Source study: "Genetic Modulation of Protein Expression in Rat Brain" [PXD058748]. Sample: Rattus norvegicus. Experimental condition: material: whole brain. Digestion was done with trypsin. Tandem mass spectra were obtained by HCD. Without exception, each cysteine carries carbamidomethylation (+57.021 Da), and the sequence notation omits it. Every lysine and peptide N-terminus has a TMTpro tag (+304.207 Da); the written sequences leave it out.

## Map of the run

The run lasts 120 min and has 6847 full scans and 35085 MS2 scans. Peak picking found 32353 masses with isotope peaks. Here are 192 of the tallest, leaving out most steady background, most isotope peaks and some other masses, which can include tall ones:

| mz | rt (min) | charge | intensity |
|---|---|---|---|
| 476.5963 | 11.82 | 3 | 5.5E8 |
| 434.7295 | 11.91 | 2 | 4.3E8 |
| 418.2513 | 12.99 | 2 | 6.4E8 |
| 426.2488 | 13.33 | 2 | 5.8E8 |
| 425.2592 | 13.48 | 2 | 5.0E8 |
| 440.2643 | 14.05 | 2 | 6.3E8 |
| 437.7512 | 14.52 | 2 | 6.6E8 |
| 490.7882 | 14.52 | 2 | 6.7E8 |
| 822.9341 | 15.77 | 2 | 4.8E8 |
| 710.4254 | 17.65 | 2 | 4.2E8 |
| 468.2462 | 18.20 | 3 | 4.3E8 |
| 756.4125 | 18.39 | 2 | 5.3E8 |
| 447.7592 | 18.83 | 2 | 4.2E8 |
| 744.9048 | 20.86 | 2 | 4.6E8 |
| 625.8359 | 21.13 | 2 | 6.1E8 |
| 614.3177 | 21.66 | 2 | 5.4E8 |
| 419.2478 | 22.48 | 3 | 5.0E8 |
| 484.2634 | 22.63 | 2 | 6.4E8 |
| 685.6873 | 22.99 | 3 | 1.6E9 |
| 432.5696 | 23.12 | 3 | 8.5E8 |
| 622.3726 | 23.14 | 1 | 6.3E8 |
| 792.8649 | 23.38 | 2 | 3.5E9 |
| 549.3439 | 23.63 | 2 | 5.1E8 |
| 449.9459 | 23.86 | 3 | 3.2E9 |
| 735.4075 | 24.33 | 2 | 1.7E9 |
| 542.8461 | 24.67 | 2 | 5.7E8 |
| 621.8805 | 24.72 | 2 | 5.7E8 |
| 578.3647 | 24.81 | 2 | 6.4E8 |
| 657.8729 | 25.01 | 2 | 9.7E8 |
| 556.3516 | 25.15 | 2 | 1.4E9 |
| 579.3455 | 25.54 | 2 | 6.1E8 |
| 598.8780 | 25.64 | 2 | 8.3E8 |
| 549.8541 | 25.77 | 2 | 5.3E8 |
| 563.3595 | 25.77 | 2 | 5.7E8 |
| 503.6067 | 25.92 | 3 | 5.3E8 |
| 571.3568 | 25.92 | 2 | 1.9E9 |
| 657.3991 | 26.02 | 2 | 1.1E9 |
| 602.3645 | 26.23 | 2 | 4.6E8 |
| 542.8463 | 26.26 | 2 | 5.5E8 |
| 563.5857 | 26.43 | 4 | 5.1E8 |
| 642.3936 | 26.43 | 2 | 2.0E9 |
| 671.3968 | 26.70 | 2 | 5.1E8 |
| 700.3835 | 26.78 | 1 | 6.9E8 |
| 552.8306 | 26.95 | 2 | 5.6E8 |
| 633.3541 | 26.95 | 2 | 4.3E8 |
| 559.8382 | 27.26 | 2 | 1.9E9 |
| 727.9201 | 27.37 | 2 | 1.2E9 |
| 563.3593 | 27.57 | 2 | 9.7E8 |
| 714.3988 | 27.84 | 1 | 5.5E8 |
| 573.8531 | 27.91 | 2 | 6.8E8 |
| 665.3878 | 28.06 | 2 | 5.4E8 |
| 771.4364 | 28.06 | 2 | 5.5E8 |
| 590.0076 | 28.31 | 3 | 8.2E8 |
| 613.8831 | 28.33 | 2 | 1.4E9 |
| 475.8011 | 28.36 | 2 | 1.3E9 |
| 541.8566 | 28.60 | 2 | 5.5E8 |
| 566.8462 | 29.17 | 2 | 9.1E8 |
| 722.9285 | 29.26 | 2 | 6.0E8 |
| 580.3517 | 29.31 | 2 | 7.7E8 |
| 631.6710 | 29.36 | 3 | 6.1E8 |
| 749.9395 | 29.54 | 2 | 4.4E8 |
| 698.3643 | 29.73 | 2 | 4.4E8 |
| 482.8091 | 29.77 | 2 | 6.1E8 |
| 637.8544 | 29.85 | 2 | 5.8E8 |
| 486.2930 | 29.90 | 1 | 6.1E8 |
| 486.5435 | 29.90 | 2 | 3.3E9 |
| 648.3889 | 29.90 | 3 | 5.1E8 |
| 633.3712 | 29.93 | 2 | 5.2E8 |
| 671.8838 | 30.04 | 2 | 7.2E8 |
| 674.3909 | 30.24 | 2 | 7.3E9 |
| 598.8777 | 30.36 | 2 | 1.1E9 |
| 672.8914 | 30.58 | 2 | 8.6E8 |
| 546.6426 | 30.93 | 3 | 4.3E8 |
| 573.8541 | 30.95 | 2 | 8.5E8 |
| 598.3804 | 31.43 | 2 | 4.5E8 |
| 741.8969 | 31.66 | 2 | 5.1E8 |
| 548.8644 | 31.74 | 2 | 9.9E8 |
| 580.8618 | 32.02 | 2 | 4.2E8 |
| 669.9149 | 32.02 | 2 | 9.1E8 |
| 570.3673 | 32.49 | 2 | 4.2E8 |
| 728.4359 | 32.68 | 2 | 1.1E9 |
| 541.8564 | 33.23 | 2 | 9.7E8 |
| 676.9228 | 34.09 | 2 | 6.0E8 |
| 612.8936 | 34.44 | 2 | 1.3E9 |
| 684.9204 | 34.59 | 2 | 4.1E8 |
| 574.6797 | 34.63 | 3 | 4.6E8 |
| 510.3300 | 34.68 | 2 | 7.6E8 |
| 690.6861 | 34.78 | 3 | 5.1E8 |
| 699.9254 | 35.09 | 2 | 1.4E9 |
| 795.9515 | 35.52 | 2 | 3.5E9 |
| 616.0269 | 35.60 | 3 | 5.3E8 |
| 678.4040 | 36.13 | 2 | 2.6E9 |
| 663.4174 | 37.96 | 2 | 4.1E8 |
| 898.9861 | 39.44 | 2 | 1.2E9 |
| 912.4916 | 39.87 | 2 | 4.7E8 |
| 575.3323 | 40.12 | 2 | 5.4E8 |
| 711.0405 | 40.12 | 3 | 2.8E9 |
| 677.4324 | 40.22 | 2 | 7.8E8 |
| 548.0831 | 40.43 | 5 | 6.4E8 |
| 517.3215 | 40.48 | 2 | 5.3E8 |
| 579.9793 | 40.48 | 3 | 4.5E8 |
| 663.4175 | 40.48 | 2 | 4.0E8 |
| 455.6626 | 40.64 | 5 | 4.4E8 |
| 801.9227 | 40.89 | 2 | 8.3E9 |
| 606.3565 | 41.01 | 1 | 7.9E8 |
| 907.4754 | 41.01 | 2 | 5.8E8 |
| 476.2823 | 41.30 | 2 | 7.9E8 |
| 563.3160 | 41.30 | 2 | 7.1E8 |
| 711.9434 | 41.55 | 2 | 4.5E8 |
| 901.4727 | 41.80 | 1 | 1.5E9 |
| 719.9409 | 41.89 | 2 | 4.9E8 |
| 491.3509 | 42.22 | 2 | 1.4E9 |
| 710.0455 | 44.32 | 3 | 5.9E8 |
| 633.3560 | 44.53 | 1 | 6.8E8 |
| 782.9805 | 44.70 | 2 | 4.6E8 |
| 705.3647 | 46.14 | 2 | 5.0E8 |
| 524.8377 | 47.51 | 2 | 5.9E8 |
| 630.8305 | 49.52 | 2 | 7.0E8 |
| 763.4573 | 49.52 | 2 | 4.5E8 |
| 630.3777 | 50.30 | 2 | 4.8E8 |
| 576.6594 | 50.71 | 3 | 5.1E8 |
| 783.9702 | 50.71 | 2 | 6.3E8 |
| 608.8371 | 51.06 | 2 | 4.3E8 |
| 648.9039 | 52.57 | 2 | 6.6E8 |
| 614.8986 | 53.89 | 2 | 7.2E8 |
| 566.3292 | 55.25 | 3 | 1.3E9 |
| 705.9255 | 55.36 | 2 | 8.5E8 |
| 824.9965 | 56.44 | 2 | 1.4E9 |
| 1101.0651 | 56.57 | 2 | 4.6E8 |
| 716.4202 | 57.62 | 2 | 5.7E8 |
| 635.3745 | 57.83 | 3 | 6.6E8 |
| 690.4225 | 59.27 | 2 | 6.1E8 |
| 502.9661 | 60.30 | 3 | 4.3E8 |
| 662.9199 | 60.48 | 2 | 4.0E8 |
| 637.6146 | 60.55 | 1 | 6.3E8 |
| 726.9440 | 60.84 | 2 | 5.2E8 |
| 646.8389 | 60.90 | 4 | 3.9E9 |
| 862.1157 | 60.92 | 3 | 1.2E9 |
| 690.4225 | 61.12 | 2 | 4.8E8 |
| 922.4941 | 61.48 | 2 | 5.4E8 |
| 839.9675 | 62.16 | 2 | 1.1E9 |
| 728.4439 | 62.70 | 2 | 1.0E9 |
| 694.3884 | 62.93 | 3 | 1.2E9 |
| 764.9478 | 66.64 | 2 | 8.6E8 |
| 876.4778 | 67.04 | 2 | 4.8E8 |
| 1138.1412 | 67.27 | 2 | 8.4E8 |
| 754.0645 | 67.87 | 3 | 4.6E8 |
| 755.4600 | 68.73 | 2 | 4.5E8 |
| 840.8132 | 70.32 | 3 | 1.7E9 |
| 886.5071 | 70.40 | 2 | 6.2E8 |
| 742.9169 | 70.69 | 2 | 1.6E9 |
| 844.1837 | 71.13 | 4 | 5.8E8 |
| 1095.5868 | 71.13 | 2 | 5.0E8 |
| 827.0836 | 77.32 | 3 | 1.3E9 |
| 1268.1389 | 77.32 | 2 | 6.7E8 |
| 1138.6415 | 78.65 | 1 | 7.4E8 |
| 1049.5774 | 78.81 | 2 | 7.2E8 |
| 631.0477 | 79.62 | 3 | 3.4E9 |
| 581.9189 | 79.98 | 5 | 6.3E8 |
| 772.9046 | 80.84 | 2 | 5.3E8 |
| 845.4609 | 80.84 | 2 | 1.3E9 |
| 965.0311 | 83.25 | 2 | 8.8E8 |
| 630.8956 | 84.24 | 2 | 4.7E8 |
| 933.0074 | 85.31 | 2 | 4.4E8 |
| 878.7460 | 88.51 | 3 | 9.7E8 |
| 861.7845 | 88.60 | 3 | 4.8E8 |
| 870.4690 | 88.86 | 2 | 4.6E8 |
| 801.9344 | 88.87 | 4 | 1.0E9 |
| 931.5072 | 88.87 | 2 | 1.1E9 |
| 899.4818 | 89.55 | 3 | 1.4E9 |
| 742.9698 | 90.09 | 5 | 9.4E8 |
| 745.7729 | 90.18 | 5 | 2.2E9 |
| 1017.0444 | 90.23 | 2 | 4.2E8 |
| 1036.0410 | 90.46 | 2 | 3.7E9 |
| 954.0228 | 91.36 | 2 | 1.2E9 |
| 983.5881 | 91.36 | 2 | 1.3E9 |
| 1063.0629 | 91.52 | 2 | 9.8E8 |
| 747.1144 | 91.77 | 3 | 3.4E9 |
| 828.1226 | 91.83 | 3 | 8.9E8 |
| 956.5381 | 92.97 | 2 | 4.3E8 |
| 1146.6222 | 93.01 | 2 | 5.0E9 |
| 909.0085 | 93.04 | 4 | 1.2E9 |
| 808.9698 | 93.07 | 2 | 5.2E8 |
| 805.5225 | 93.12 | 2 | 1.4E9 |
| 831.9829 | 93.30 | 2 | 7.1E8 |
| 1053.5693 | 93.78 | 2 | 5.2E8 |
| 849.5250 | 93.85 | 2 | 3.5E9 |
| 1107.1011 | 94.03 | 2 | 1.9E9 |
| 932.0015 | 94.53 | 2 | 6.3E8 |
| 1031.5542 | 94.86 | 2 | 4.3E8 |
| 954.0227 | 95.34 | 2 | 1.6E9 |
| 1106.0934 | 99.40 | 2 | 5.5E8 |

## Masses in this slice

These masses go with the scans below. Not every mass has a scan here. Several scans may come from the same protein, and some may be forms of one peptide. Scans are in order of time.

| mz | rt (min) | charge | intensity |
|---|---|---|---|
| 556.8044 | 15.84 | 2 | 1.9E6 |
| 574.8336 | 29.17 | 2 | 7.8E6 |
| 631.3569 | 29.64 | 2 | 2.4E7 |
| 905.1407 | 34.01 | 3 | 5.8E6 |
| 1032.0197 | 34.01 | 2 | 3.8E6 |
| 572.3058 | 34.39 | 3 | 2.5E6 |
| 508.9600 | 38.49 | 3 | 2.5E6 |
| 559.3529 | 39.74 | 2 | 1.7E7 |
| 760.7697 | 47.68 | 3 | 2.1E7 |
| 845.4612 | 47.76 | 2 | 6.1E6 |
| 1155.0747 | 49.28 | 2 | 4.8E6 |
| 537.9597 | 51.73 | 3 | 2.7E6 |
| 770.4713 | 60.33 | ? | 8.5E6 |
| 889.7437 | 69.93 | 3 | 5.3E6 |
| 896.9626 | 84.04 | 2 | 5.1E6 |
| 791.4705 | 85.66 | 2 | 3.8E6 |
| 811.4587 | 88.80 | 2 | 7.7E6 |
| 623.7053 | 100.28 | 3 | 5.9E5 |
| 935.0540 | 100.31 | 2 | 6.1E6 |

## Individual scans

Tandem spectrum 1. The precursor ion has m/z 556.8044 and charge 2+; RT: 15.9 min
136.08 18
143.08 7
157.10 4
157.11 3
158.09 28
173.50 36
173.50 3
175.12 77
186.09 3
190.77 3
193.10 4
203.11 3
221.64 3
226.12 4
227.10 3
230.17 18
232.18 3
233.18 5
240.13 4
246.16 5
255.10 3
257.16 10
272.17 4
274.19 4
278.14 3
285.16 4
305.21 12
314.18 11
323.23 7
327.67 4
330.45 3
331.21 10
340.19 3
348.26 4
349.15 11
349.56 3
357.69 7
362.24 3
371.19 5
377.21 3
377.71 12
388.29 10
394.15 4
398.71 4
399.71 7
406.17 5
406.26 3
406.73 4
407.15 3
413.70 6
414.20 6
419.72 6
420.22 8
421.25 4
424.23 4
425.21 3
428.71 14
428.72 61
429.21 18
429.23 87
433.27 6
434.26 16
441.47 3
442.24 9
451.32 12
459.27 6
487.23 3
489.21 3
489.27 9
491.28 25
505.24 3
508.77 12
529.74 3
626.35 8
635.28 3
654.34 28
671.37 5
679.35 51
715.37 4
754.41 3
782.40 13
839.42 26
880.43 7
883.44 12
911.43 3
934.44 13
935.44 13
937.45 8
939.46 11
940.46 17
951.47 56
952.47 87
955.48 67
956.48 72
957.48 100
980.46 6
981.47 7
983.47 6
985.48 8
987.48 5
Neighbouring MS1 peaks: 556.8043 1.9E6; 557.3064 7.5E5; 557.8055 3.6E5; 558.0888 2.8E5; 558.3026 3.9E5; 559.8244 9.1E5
Peaks accounted for: 136.08 immonium Y | 157.11 y1-18 | 158.09 y1-17 | 175.12 y1 | 257.16 y2-17 | 274.19 y2 | 285.16 int. QGV | 305.21 whole tag | 314.18 y3-17 | 331.21 y3 | 349.15 int. GYQ | 406.17 int. GYQG | 406.26 a1 | 434.26 b1 | 442.24 y4-17 | 459.27 y4 | 491.28 b2 | 626.35 a3 | 654.34 b3 | 679.35 y6 | 754.41 a4 | 782.40 b4 | 839.42 b5
Possible identities: {"EGYQGVR": "99%"}

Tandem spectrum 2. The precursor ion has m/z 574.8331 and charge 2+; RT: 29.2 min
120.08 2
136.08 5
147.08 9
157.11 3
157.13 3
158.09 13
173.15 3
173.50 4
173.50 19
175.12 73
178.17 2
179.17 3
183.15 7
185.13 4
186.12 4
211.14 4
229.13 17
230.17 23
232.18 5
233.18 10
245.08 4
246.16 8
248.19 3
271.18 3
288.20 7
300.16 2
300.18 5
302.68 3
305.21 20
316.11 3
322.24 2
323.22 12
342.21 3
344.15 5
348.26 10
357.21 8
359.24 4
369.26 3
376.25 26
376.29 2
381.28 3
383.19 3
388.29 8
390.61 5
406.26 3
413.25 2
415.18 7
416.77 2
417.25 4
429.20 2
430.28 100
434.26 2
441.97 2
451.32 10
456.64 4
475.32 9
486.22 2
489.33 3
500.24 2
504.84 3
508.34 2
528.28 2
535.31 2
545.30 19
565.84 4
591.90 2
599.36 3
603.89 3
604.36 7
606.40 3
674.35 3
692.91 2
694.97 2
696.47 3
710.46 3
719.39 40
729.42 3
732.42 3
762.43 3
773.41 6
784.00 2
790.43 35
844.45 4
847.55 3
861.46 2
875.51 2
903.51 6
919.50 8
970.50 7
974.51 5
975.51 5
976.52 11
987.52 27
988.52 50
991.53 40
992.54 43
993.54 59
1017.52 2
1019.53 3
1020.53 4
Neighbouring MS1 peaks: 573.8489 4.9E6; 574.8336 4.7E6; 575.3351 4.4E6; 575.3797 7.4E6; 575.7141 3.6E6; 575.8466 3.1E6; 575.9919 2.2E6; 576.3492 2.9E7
Peaks accounted for: 157.11 y1-18 | 157.13 int. AI-28 | 158.09 y1-17 | 175.12 y1 | 185.13 int. AI | 229.13 y2-17 | 245.08 int. ED | 246.16 y2 | 300.16 int. DAI | 305.21 whole tag | 316.11 int. EDA | 342.21 y3-17 | 344.15 int. VED | 348.26 a1 | 359.24 y3 | 376.25 b1 | 413.25 y4-17 | 415.18 int. VEDA | 429.20 int. EDAI | 430.28 y4 | 475.32 b2 | 528.28 y5-17 | 545.30 y5 | 604.36 b3 | 674.35 y6 | 719.39 b4 | 762.43 a5 | 773.41 y7 | 790.43 b5 | 875.51 a6 | 903.51 b6
Possible identities: {"AVEDAIAR": "99%"}

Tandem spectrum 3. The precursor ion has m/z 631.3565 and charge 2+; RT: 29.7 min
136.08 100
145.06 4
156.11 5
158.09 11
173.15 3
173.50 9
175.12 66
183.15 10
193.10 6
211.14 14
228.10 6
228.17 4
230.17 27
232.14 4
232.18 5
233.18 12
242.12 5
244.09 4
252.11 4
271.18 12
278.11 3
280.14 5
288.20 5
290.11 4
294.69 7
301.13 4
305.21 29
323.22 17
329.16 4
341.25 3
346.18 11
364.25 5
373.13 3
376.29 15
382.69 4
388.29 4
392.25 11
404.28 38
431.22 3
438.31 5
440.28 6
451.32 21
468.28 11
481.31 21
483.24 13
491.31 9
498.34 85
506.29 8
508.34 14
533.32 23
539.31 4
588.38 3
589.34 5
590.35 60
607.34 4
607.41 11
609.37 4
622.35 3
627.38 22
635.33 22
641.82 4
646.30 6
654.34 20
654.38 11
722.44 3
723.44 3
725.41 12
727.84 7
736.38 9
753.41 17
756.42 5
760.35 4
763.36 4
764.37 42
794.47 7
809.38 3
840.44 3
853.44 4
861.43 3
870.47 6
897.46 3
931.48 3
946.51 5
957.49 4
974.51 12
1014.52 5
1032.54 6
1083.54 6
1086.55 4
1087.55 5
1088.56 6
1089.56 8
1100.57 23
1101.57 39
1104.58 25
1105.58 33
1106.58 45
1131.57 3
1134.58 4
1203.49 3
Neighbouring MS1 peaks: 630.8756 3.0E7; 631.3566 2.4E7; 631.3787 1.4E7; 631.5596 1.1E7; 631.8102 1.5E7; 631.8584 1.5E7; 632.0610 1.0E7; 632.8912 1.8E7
Peaks accounted for: 158.09 y1-17 | 175.12 y1 | 271.18 y2-17 | 288.20 y2 | 305.21 whole tag | 364.25 a1 | 373.13 int. NEE | 392.25 b1 | 481.31 y4-17 | 498.34 y4 | 506.29 b2 | 607.34 a3 | 609.37 y5-18 | 622.35 prec-18(2+) | 627.38 y5 | 635.33 b3 | 736.38 a4 | 756.42 y6 | 764.37 b4 | 853.44 y7-17 | 861.43 b5 | 870.47 y7 | 946.51 a6 | 974.51 b6
Possible identities: {"SNEEPLLR": "99%"}

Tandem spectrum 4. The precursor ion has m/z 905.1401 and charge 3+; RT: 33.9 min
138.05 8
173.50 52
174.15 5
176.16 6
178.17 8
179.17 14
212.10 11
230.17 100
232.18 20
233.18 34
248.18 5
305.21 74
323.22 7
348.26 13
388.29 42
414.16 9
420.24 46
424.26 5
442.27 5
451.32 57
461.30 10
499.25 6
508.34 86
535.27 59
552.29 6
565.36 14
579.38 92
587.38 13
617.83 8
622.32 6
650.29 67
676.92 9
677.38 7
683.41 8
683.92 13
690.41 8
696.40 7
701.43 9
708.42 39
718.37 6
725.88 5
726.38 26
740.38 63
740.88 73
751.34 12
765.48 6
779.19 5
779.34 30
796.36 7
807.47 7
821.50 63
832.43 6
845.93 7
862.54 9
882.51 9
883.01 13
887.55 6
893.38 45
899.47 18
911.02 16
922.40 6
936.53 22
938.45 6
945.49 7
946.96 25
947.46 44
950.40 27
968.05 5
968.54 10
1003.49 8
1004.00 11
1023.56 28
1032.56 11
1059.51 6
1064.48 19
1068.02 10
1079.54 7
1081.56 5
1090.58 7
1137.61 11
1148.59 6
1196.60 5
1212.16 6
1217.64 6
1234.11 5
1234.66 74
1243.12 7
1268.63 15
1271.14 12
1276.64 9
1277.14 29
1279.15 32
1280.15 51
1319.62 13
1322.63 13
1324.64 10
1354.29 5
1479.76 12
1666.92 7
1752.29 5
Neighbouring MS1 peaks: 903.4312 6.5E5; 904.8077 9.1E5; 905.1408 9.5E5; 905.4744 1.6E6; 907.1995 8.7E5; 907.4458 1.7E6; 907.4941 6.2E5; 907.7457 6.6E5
Peaks accounted for: 212.10 int. PN | 305.21 whole tag | 414.16 int. PNSD | 420.24 b1 | 451.32 y1 | 508.34 y2 | 535.27 b2 | 579.38 y3 | 587.38 int. GPK | 617.83 y9(2+) | 650.29 b3 | 690.41 y4-18 | 701.43 int. NGPK | 708.42 y4 | 740.38 b8(2+) | 740.88 b8(2+) iso1 | 751.34 a4 | 779.34 b4 | 821.50 y5 | 845.93 b10(2+) | 882.51 y11(2+) | 883.01 y11(2+) iso1 | 893.38 b5 | 899.47 prec-17(3+) | 911.02 y12(2+) | 922.40 a6 | 936.53 y6 | 938.45 b12-17(2+) | 946.96 b12(2+) | 947.46 b12(2+) iso1 | 950.40 b6 | 968.05 y13(2+) | 968.54 y13(2+) iso1 | 1023.56 y7 | 1032.56 y14(2+) | 1059.51 b14-17(2+) | 1068.02 b14(2+) | 1081.56 y15-17(2+) | 1137.61 y8 | 1217.64 y9-17 | 1234.66 y9 | 1479.76 b8
Possible identities: {"DDDENGPKPNSDLEAGK": "99%"}

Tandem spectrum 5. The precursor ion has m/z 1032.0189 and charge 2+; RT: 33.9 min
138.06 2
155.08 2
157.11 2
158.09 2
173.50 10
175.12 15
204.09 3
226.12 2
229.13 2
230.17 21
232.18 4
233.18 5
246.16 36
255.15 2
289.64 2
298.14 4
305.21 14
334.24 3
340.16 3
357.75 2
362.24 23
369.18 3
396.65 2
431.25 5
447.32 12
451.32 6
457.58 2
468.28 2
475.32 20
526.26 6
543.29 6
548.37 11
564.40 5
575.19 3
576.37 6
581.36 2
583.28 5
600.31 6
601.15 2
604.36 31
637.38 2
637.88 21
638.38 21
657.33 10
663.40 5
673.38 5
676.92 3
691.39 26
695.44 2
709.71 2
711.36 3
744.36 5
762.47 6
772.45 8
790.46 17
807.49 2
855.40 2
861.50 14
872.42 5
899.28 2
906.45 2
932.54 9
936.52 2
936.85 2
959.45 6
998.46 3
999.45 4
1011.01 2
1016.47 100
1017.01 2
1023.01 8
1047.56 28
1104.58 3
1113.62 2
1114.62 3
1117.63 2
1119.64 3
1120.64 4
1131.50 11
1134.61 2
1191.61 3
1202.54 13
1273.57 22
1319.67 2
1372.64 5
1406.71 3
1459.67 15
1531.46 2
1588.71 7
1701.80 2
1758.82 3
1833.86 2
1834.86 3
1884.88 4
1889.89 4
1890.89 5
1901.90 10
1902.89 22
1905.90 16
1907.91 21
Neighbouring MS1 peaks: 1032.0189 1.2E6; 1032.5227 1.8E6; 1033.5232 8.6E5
Peaks accounted for: 155.08 int. GP | 157.11 y1-18 | 158.09 y1-17 | 175.12 y1 | 226.12 int. GPA | 229.13 y2-17 | 246.16 y2 | 298.14 int. PAE | 305.21 whole tag | 334.24 a1 | 362.24 b1 | 369.18 int. PAEA | 447.32 a2 | 475.32 b2 | 526.26 y5-17 | 543.29 y5 | 576.37 a3 | 583.28 y6-17 | 600.31 y6 | 604.36 b3 | 657.33 y7 | 663.40 a4 | 673.38 b4-18 | 691.39 b4 | 744.36 y8 | 762.47 a5 | 772.45 b5-18 | 790.46 b5 | 855.40 y9-17 | 861.50 b6 | 872.42 y9 | 932.54 b7 | 959.45 y10 | 998.46 y11-18 | 999.45 y11-17 | 1016.47 y11 | 1023.01 prec-18(2+) | 1047.56 b8 | 1104.58 b9 | 1131.50 y12 | 1191.61 b10 | 1202.54 y13 | 1273.57 y14 | 1319.67 b11 | 1372.64 y15 | 1406.71 b12 | 1459.67 y16 | 1588.71 y17 | 1701.80 y18
Possible identities: {"GLESVAADGSQSGGPAEAR": "99%"}

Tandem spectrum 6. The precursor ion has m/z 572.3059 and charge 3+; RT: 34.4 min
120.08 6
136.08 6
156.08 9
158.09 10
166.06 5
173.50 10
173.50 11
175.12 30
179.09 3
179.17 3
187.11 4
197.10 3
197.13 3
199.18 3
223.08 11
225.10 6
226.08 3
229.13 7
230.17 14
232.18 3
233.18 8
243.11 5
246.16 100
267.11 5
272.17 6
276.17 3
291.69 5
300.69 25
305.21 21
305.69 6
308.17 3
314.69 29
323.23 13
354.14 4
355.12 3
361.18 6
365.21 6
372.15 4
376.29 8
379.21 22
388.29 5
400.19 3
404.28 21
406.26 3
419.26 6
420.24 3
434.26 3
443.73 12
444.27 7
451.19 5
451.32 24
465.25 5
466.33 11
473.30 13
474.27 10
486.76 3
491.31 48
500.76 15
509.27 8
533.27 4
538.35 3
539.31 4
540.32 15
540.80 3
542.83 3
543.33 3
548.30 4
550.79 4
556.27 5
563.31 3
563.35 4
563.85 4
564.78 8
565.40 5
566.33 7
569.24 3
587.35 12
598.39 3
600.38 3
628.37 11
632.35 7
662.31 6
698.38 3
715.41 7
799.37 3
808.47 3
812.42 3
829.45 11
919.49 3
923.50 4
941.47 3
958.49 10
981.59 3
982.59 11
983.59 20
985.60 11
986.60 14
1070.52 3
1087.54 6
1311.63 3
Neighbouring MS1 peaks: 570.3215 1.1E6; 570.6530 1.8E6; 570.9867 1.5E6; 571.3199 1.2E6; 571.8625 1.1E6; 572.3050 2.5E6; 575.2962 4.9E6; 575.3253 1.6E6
Peaks accounted for: 158.09 y1-17 | 175.12 y1 | 197.10 int. SH-28 | 225.10 int. SH | 229.13 y2-17 | 243.11 int. NQ | 246.16 y2 | 267.11 int. HE | 305.21 whole tag | 305.69 b3-18(2+) | 314.69 b3(2+) | 354.14 int. SHE | 361.18 y3 | 372.15 int. ENQ | 376.29 a1 | 379.21 b4(2+) | 404.28 b1 | 443.73 b5(2+) | 473.30 b2-18 | 474.27 y4 | 491.31 b2 | 500.76 b6(2+) | 556.27 b7-17(2+) | 564.78 b7(2+) | 587.35 y5 | 600.38 a3 | 628.37 b3 | 698.38 y6-17 | 715.41 y6 | 812.42 y7-17 | 829.45 y7 | 941.47 y8-17 | 958.49 y8 | 1087.54 y9 | 1311.63 y11
Possible identities: {"VSHEENQLLDAR": "99%"}

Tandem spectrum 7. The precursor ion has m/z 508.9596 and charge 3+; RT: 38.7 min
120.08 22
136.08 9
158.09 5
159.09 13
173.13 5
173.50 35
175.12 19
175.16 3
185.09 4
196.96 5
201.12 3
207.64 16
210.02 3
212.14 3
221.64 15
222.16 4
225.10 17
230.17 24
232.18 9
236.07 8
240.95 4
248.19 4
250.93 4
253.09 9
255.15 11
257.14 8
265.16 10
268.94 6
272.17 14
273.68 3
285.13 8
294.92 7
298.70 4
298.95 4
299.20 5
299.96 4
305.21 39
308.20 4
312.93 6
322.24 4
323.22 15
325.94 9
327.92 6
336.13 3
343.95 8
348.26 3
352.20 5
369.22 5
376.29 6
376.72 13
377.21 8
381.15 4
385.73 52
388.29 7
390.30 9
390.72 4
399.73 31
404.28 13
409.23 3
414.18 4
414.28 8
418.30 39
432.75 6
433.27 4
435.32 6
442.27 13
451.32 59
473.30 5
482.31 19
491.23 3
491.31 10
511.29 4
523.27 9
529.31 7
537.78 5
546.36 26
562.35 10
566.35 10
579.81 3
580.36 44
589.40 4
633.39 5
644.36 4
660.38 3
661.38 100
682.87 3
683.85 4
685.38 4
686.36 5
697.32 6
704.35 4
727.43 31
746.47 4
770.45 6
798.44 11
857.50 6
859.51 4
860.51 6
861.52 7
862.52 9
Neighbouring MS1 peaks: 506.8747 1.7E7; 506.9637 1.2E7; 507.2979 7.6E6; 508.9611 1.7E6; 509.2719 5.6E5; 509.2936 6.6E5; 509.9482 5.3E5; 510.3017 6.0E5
Peaks accounted for: 120.08 immonium F | 305.21 whole tag | 381.15 int. QDH | 390.30 a1 | 390.72 b4-18(2+) | 399.73 b4(2+) | 414.18 int. HFE | 418.30 b1 | 432.75 y4(2+) | 451.32 y1 | 537.78 b6(2+) | 546.36 b2 | 562.35 y2-18 | 580.36 y2 | 633.39 a3 | 644.36 b3-17 | 661.38 b3 | 727.43 y3 | 770.45 a4 | 798.44 b4
Possible identities: {"LQDHFEK": "99%"}

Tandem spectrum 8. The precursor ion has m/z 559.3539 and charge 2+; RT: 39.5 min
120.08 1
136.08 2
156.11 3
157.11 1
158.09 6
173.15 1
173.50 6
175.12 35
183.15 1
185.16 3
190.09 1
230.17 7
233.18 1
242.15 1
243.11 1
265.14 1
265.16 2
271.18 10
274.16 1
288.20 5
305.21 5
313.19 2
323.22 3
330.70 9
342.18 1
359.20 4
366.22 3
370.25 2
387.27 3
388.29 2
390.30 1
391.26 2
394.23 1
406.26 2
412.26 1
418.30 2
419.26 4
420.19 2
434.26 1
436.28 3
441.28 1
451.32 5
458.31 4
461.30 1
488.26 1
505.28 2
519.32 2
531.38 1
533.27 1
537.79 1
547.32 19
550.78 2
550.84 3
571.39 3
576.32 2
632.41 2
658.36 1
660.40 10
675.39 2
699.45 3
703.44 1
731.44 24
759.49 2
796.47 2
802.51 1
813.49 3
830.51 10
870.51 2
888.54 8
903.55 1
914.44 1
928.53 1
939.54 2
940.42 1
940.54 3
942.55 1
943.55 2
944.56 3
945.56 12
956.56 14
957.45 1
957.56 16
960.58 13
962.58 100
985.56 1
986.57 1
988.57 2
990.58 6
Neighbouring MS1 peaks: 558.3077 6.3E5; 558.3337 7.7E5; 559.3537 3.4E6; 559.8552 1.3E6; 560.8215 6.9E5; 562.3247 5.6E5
Peaks accounted for: 157.11 y1-18 | 158.09 y1-17 | 175.12 y1 | 271.18 y2-17 | 288.20 y2 | 305.21 whole tag | 313.19 int. QLA | 370.25 y3-17 | 387.27 y3 | 391.26 a1 | 412.26 int. QLAV | 419.26 b1 | 441.28 y4-17 | 458.31 y4 | 519.32 a2 | 547.32 b2 | 550.84 prec-17(2+) | 571.39 y5 | 632.41 a3 | 660.40 b3 | 699.45 y6 | 703.44 a4 | 731.44 b4 | 802.51 a5 | 830.51 b5
Possible identities: {"NQLAVLR": "99%"}

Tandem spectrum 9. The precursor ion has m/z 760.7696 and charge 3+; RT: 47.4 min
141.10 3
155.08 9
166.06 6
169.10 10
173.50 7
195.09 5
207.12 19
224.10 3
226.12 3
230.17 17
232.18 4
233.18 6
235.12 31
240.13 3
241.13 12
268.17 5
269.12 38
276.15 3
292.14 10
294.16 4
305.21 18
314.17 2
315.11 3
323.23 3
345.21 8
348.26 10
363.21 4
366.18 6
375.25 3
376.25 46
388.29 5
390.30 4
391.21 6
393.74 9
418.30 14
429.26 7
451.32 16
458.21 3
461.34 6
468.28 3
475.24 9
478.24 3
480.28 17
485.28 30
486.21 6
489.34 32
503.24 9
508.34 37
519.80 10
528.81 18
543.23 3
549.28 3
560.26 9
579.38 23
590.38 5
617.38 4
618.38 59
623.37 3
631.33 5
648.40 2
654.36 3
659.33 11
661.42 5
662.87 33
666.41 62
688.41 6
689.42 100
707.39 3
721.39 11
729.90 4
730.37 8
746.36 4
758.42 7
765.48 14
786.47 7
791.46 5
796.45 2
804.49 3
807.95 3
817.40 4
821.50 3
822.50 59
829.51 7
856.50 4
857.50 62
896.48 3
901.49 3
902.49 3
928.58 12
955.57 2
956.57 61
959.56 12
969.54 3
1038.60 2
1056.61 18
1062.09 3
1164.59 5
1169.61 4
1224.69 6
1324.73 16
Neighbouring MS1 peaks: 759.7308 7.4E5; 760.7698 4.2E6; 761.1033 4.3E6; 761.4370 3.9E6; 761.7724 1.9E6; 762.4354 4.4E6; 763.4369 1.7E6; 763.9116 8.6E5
Peaks accounted for: 141.10 int. AP-28 | 155.08 int. PG | 169.10 int. AP | 195.09 int. HG | 207.12 int. PH-28 | 235.12 int. PH | 240.13 int. APA | 268.17 int. PAV | 269.12 int. PGN | 292.14 int. PHG | 294.16 int. HGV | 305.21 whole tag | 314.17 int. IEA | 348.26 a1 | 366.18 int. PGNP | 376.25 b1 | 391.21 int. PHGV | 451.32 y1 | 461.34 a2 | 478.24 int. PHGVS | 480.28 y7(2+) | 489.34 b2 | 503.24 int. PGNPH | 508.34 y2 | 519.80 y8-18(2+) | 528.81 y8(2+) | 549.28 int. PHGVSA | 560.26 int. PGNPHG | 579.38 y3 | 590.38 a3 | 618.38 b3 | 648.40 y4-18 | 654.36 y11-17(2+) | 661.42 a4 | 662.87 y11(2+) | 666.41 y4 | 689.42 b4 | 721.39 b12-17(2+) | 729.90 b12(2+) | 758.42 b13(2+) | 765.48 y5 | 786.47 b5 | 796.45 y14(2+) | 804.49 y6-18 | 807.95 b14(2+) | 822.50 y6 | 829.51 a6 | 857.50 b6 | 928.58 a7 | 956.57 b7 | 959.56 y7 | 1038.60 y8-18 | 1056.61 y8 | 1224.69 b10 | 1324.73 y11
Possible identities: {"AIEAPAVPGNPHGVSAGK": "99%"}

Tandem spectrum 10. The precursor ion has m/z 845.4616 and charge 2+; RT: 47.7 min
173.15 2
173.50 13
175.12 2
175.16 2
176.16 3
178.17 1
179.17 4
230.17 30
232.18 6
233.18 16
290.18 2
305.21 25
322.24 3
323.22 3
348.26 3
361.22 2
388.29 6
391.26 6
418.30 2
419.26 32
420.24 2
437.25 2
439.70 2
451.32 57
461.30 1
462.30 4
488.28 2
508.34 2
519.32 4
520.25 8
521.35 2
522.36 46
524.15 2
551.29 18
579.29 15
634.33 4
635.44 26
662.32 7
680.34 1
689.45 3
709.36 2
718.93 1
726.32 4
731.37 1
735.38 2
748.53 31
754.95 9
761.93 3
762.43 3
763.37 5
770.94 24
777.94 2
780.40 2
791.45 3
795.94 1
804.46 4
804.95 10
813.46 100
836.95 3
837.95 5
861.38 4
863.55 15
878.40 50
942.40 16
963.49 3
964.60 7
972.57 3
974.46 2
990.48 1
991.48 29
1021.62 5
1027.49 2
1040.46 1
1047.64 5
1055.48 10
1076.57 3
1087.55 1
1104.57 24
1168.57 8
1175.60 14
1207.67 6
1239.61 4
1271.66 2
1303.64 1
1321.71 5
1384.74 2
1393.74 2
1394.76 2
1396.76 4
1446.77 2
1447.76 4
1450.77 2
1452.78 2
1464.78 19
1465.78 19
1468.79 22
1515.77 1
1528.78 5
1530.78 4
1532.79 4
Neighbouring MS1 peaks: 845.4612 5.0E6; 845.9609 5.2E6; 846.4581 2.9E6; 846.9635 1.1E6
Peaks accounted for: 305.21 whole tag | 391.26 a1 | 419.26 b1 | 451.32 y1 | 522.36 y2 | 524.15 int. CM[+15.9949]TD | 551.29 a2 | 579.29 b2 | 635.44 y3 | 662.32 b3-64 | 726.32 b3 | 748.53 y4 | 763.37 b4-64 | 813.46 prec-64(2+) | 836.95 prec-17(2+) | 863.55 y5 | 878.40 b5-64 | 942.40 b5 | 964.60 y6 | 991.48 b6-64 | 1027.49 a6 | 1047.64 y7-64 | 1055.48 b6 | 1104.57 b7-64 | 1168.57 b7 | 1175.60 b8-64 | 1207.67 y8-64 | 1239.61 b8 | 1271.66 y8
Possible identities: {"NCM[+15.9949]TDLLAK": "99%"}

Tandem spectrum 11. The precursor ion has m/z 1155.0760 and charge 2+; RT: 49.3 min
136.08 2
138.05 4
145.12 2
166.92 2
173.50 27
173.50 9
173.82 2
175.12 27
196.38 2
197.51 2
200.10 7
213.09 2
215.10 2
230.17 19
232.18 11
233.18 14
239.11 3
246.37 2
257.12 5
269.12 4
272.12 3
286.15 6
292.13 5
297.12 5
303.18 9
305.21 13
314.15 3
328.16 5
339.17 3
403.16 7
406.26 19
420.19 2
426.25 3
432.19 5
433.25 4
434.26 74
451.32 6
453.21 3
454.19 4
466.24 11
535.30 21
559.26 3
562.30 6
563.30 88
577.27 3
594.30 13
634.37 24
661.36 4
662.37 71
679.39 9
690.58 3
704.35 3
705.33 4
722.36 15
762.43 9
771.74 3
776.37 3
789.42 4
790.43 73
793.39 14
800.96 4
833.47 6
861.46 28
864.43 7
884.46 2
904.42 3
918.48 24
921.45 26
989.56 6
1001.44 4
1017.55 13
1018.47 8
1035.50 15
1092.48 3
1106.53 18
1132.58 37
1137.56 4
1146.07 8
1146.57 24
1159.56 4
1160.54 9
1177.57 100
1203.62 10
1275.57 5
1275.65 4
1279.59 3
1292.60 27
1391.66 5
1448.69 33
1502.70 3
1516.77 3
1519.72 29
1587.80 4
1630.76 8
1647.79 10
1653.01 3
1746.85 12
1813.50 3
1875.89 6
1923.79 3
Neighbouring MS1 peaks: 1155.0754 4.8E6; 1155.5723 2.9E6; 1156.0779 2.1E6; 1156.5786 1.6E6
Peaks accounted for: 136.08 immonium Y | 175.12 y1 | 200.10 int. QA | 215.10 int. VD | 257.12 int. QQ | 272.12 int. GVD | 286.15 y2-17 | 292.13 int. QY | 303.18 y2 | 305.21 whole tag | 314.15 int. AANG | 328.16 int. AQQ | 406.26 a1 | 420.19 int. QQY | 434.26 b1 | 466.24 y3 | 535.30 a2 | 563.30 b2 | 577.27 y4-17 | 594.30 y4 | 634.37 a3 | 662.37 b3 | 705.33 y5-17 | 722.36 y5 | 762.43 a4 | 776.37 y6-17 | 790.43 b4 | 793.39 y6 | 833.47 a5 | 861.46 b5 | 864.43 y7 | 904.42 y8-17 | 918.48 b6 | 921.45 y8 | 989.56 a7 | 1017.55 b7 | 1018.47 y9-17 | 1035.50 y9 | 1106.53 y10 | 1132.58 b8 | 1146.07 prec-18(2+) | 1146.57 prec-17(2+) | 1160.54 y11-17 | 1177.57 y11 | 1203.62 b9 | 1275.57 y12-17 | 1292.60 y12 | 1391.66 y13 | 1448.69 y14 | 1502.70 y15-17 | 1516.77 b13 | 1519.72 y15 | 1587.80 b14 | 1630.76 y16-17 | 1647.79 y16 | 1746.85 y17 | 1875.89 y18
Possible identities: {"EEVQAGVDAANGAAQQYQR": "99%"}

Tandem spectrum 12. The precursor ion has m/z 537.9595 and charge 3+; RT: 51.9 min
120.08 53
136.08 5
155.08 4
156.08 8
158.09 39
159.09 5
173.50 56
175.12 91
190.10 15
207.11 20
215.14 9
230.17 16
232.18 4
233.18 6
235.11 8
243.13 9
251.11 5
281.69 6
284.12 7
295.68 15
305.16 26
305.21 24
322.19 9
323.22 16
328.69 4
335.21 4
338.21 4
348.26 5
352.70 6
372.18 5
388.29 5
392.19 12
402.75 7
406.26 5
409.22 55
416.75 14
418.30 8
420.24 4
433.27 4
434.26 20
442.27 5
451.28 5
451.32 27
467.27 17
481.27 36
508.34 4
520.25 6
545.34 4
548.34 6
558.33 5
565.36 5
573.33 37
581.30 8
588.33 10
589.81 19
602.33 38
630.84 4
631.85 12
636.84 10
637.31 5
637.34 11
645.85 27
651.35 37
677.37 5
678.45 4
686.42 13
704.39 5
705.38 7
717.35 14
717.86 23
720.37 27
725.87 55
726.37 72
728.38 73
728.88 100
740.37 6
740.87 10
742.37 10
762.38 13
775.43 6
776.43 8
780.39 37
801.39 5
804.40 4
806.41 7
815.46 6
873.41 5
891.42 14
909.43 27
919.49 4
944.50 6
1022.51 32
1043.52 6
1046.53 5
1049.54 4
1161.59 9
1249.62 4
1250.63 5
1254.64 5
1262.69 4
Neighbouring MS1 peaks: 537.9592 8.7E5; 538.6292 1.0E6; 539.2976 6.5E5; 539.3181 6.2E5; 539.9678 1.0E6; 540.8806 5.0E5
Peaks accounted for: 120.08 immonium F | 158.09 y1-17 | 175.12 y1 | 207.11 int. SF-28 | 215.14 int. LE-28 | 235.11 int. SF | 243.13 int. LE | 295.68 b2(2+) | 305.16 y2-17 | 305.21 whole tag | 322.19 y2 | 372.18 int. LEE | 392.19 y3-17 | 406.26 a1 | 409.22 y3 | 416.75 b4(2+) | 434.26 b1 | 481.27 b5(2+) | 520.25 y4-18 | 573.33 b2-17 | 581.30 y9-17(2+) | 589.81 y9(2+) | 602.33 b7(2+) | 636.84 b8-18(2+) | 637.34 b8-18(2+) iso1 | 645.85 b8(2+) | 651.35 y5 | 686.42 b3-17 | 762.38 y6-18 | 780.39 y6 | 815.46 b4-17 | 891.42 y7-18 | 909.43 y7 | 944.50 b5-17 | 1022.51 y8 | 1161.59 y9-17
Possible identities: {"ERLEEIESFR": "99%"}

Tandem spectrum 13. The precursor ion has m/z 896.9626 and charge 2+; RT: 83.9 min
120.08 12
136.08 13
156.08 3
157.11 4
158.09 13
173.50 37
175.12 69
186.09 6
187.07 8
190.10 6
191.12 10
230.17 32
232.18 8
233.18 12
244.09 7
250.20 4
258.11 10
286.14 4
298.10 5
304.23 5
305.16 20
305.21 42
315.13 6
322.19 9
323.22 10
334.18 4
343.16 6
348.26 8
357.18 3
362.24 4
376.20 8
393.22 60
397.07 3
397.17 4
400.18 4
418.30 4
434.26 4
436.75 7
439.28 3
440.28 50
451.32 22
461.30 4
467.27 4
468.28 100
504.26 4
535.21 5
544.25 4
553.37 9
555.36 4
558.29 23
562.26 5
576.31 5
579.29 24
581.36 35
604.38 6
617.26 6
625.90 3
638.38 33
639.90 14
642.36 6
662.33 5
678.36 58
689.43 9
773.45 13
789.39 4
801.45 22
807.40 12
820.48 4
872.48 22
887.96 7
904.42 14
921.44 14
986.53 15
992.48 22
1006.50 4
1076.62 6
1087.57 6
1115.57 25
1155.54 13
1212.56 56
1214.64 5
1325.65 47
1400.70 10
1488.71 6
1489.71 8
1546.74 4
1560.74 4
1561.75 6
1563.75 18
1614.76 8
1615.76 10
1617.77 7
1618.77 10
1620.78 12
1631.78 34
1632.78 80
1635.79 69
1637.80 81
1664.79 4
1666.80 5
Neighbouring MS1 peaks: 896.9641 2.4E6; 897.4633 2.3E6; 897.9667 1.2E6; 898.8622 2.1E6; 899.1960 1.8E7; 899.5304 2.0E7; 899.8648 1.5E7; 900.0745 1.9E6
Peaks accounted for: 120.08 immonium F | 136.08 immonium Y | 157.11 y1-18 | 158.09 y1-17 | 175.12 y1 | 186.09 int. AN | 187.07 int. GE | 244.09 int. NE | 258.11 int. GEA | 286.14 int. EVG | 305.16 y2-17 | 305.21 whole tag | 315.13 int. ANE | 322.19 y2 | 334.18 int. LGY | 343.16 int. NEV | 357.18 int. VGEA | 376.20 y3-17 | 393.22 y3 | 400.18 int. NEVG | 440.28 a1 | 468.28 b1 | 504.26 y4-18 | 553.37 a2 | 562.26 y5-17 | 579.29 y5 | 581.36 b2 | 638.38 b3 | 678.36 y6 | 773.45 a4 | 789.39 y7-18 | 801.45 b4 | 807.40 y7 | 872.48 b5 | 887.96 prec-18(2+) | 904.42 y8-17 | 921.44 y8 | 986.53 b6 | 992.48 y9 | 1087.57 a7 | 1115.57 b7 | 1155.54 y10 | 1212.56 y11 | 1214.64 b8 | 1325.65 y12 | 1400.70 b10
Possible identities: {"YLGYANEVGEAFR": "99%"}

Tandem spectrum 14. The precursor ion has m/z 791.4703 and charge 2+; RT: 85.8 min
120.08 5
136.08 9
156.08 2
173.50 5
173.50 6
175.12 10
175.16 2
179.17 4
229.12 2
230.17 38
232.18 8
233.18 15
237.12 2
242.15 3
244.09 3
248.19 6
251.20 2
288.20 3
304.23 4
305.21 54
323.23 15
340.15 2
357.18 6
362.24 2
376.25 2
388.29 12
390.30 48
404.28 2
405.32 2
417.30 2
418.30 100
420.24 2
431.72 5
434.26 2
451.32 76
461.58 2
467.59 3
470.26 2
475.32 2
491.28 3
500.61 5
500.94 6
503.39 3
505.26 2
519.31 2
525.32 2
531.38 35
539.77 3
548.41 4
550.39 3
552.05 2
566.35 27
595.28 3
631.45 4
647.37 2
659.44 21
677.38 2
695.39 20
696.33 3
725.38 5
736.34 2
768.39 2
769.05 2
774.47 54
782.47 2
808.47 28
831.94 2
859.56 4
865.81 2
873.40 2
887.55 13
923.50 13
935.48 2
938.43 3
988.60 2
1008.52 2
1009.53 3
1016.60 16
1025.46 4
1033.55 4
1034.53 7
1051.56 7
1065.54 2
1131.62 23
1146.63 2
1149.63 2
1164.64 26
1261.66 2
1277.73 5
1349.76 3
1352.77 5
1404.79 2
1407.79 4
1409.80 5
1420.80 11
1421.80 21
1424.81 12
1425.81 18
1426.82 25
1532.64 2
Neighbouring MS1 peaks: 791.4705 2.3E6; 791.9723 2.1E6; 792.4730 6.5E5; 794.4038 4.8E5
Peaks accounted for: 229.12 int. DL | 242.15 int. LQ | 244.09 int. QD | 305.21 whole tag | 357.18 int. LQD | 390.30 a1 | 418.30 b1 | 451.32 y1 | 470.26 int. LQDL | 503.39 a2 | 531.38 b2 | 566.35 y2 | 631.45 a3 | 659.44 b3 | 677.38 y3-18 | 695.39 y3 | 774.47 b4 | 782.47 prec-18(2+) | 808.47 y4 | 859.56 a5 | 887.55 b5 | 923.50 y5 | 988.60 a6 | 1016.60 b6 | 1033.55 y6-18 | 1034.53 y6-17 | 1051.56 y6 | 1131.62 b7 | 1146.63 y7-18 | 1164.64 y7
Possible identities: {"ILQDLEDK": "99%"}

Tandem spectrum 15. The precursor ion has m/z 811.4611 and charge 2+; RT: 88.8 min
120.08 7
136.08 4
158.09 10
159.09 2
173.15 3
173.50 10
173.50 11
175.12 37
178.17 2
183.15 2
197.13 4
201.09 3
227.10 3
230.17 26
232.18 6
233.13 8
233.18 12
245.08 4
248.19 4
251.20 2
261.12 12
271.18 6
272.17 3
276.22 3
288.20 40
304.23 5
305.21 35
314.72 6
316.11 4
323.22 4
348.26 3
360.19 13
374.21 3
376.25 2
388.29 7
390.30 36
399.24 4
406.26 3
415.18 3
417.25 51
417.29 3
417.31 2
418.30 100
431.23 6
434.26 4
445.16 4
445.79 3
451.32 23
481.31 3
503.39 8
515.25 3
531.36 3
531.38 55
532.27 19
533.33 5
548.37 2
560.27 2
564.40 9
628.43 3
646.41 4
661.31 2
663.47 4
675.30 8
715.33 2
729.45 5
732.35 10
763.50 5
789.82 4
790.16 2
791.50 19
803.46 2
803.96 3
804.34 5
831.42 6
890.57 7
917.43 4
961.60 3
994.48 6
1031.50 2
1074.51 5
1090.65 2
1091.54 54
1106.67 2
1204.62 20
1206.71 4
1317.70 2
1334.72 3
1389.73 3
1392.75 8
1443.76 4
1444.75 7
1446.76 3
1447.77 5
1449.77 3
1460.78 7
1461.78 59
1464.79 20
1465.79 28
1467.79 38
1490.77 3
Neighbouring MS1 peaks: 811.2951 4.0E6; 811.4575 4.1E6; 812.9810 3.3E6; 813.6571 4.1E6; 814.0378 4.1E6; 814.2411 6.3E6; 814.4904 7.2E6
Peaks accounted for: 136.08 immonium Y | 158.09 y1-17 | 175.12 y1 | 201.09 int. AE | 233.13 int. PY-28 | 245.08 int. ED | 261.12 int. PY | 271.18 y2-17 | 288.20 y2 | 305.21 whole tag | 316.11 int. AED | 360.19 int. PYV | 374.21 int. LPY | 390.30 a1 | 399.24 y3-18 | 415.18 int. VAED | 417.25 y3 | 418.30 b1 | 431.23 int. PYVA | 445.16 int. AEDE | 503.39 a2 | 515.25 y4-17 | 531.38 b2 | 532.27 y4 | 560.27 int. PYVAE | 628.43 b3 | 661.31 y5 | 675.30 int. PYVAED | 715.33 y6-17 | 732.35 y6 | 763.50 a4 | 791.50 b4 | 831.42 y7 | 890.57 b5 | 961.60 b6 | 994.48 y8 | 1074.51 y9-17 | 1090.65 b7 | 1091.54 y9 | 1204.62 y10 | 1334.72 b9
Possible identities: {"LLPYVAEDELR": "99%"}

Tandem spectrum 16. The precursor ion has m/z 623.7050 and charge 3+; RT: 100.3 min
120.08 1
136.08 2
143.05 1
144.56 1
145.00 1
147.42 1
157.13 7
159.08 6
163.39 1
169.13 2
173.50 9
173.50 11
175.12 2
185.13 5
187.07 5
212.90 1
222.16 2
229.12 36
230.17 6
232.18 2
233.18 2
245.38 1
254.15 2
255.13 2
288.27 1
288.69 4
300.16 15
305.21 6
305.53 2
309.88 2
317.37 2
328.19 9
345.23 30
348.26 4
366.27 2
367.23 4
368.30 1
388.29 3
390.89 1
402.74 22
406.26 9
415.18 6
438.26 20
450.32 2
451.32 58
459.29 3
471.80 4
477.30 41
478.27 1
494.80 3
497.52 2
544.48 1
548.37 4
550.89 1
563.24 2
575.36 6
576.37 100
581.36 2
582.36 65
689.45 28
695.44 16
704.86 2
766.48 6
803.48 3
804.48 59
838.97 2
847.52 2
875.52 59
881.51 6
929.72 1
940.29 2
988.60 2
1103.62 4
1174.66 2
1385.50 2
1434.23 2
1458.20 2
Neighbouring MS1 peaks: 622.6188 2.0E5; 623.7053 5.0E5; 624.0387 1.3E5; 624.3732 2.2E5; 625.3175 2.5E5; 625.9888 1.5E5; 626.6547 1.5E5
Peaks accounted for: 157.13 int. AI-28 | 159.08 int. DA-28 | 185.13 int. AI | 187.07 int. DA | 229.12 int. LD | 300.16 int. LDA | 305.21 whole tag | 328.19 int. VLD | 406.26 b1 | 415.18 int. DAID | 451.32 y1 | 459.29 b2-18 | 477.30 b2 | 548.37 a3 | 576.37 b3 | 582.36 y2 | 689.45 b4 | 695.44 y3 | 766.48 y4 | 804.48 b5 | 847.52 a6 | 875.52 b6 | 881.51 y5 | 988.60 b7 | 1103.62 b8 | 1174.66 b9
Possible identities: {"TAVLDAIDALMK": "99%"}

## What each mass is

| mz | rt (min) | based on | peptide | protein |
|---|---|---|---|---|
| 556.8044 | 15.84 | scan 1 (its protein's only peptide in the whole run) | EGYQGVR | Nrg3 (rests on one peptide) |
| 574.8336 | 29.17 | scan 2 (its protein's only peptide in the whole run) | AVEDAIAR | Zc3h18 (rests on one peptide) |
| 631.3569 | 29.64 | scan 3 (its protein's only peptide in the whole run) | SNEEPLLR | Rrm2b (rests on one peptide) |
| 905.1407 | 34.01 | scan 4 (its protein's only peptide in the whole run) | DDDENGPKPNSDLEAGK | Scn1a (rests on one peptide) |
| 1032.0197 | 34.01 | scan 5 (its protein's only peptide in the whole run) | GLESVAADGSQSGGPAEAR | RCG50516, isoform CRA_c (A6KCK5) (rests on one peptide) |
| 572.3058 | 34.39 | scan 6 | VSHEENQLLDAR | a variant or close relative of Erc2 |
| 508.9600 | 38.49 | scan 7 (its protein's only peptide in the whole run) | LQDHFEK | Bbs9 (rests on one peptide) |
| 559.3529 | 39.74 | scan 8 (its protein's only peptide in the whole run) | NQLAVLR | Chmp3 (rests on one peptide) |
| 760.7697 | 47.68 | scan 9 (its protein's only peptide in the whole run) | AIEAPAVPGNPHGVSAGK | Bcas1 (rests on one peptide) |
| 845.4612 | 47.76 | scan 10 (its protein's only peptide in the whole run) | NCM[+15.9949]TDLLAK | Reep5 (rests on one peptide) |
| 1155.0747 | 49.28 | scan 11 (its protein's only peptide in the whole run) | EEVQAGVDAANGAAQQYQR | Iqgap1 (rests on one peptide) |
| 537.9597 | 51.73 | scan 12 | ERLEEIESFR | Erc2 |
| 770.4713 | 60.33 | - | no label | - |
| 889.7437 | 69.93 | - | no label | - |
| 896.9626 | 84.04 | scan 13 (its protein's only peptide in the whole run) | YLGYANEVGEAFR | Mtfp1 (rests on one peptide) |
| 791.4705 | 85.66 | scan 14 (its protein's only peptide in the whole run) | ILQDLEDK | Plekha7 (rests on one peptide) |
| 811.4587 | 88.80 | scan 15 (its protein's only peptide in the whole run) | LLPYVAEDELR | Gp1bb (rests on one peptide) |
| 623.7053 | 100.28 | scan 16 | TAVLDAIDALMK | Rangap1 |
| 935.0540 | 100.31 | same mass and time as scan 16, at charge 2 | TAVLDAIDALMK | Rangap1 |

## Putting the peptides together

- Scans 6 and 12: 2 peptides of ERC protein 2 (Erc2, Q8K3M6) or of its close relatives.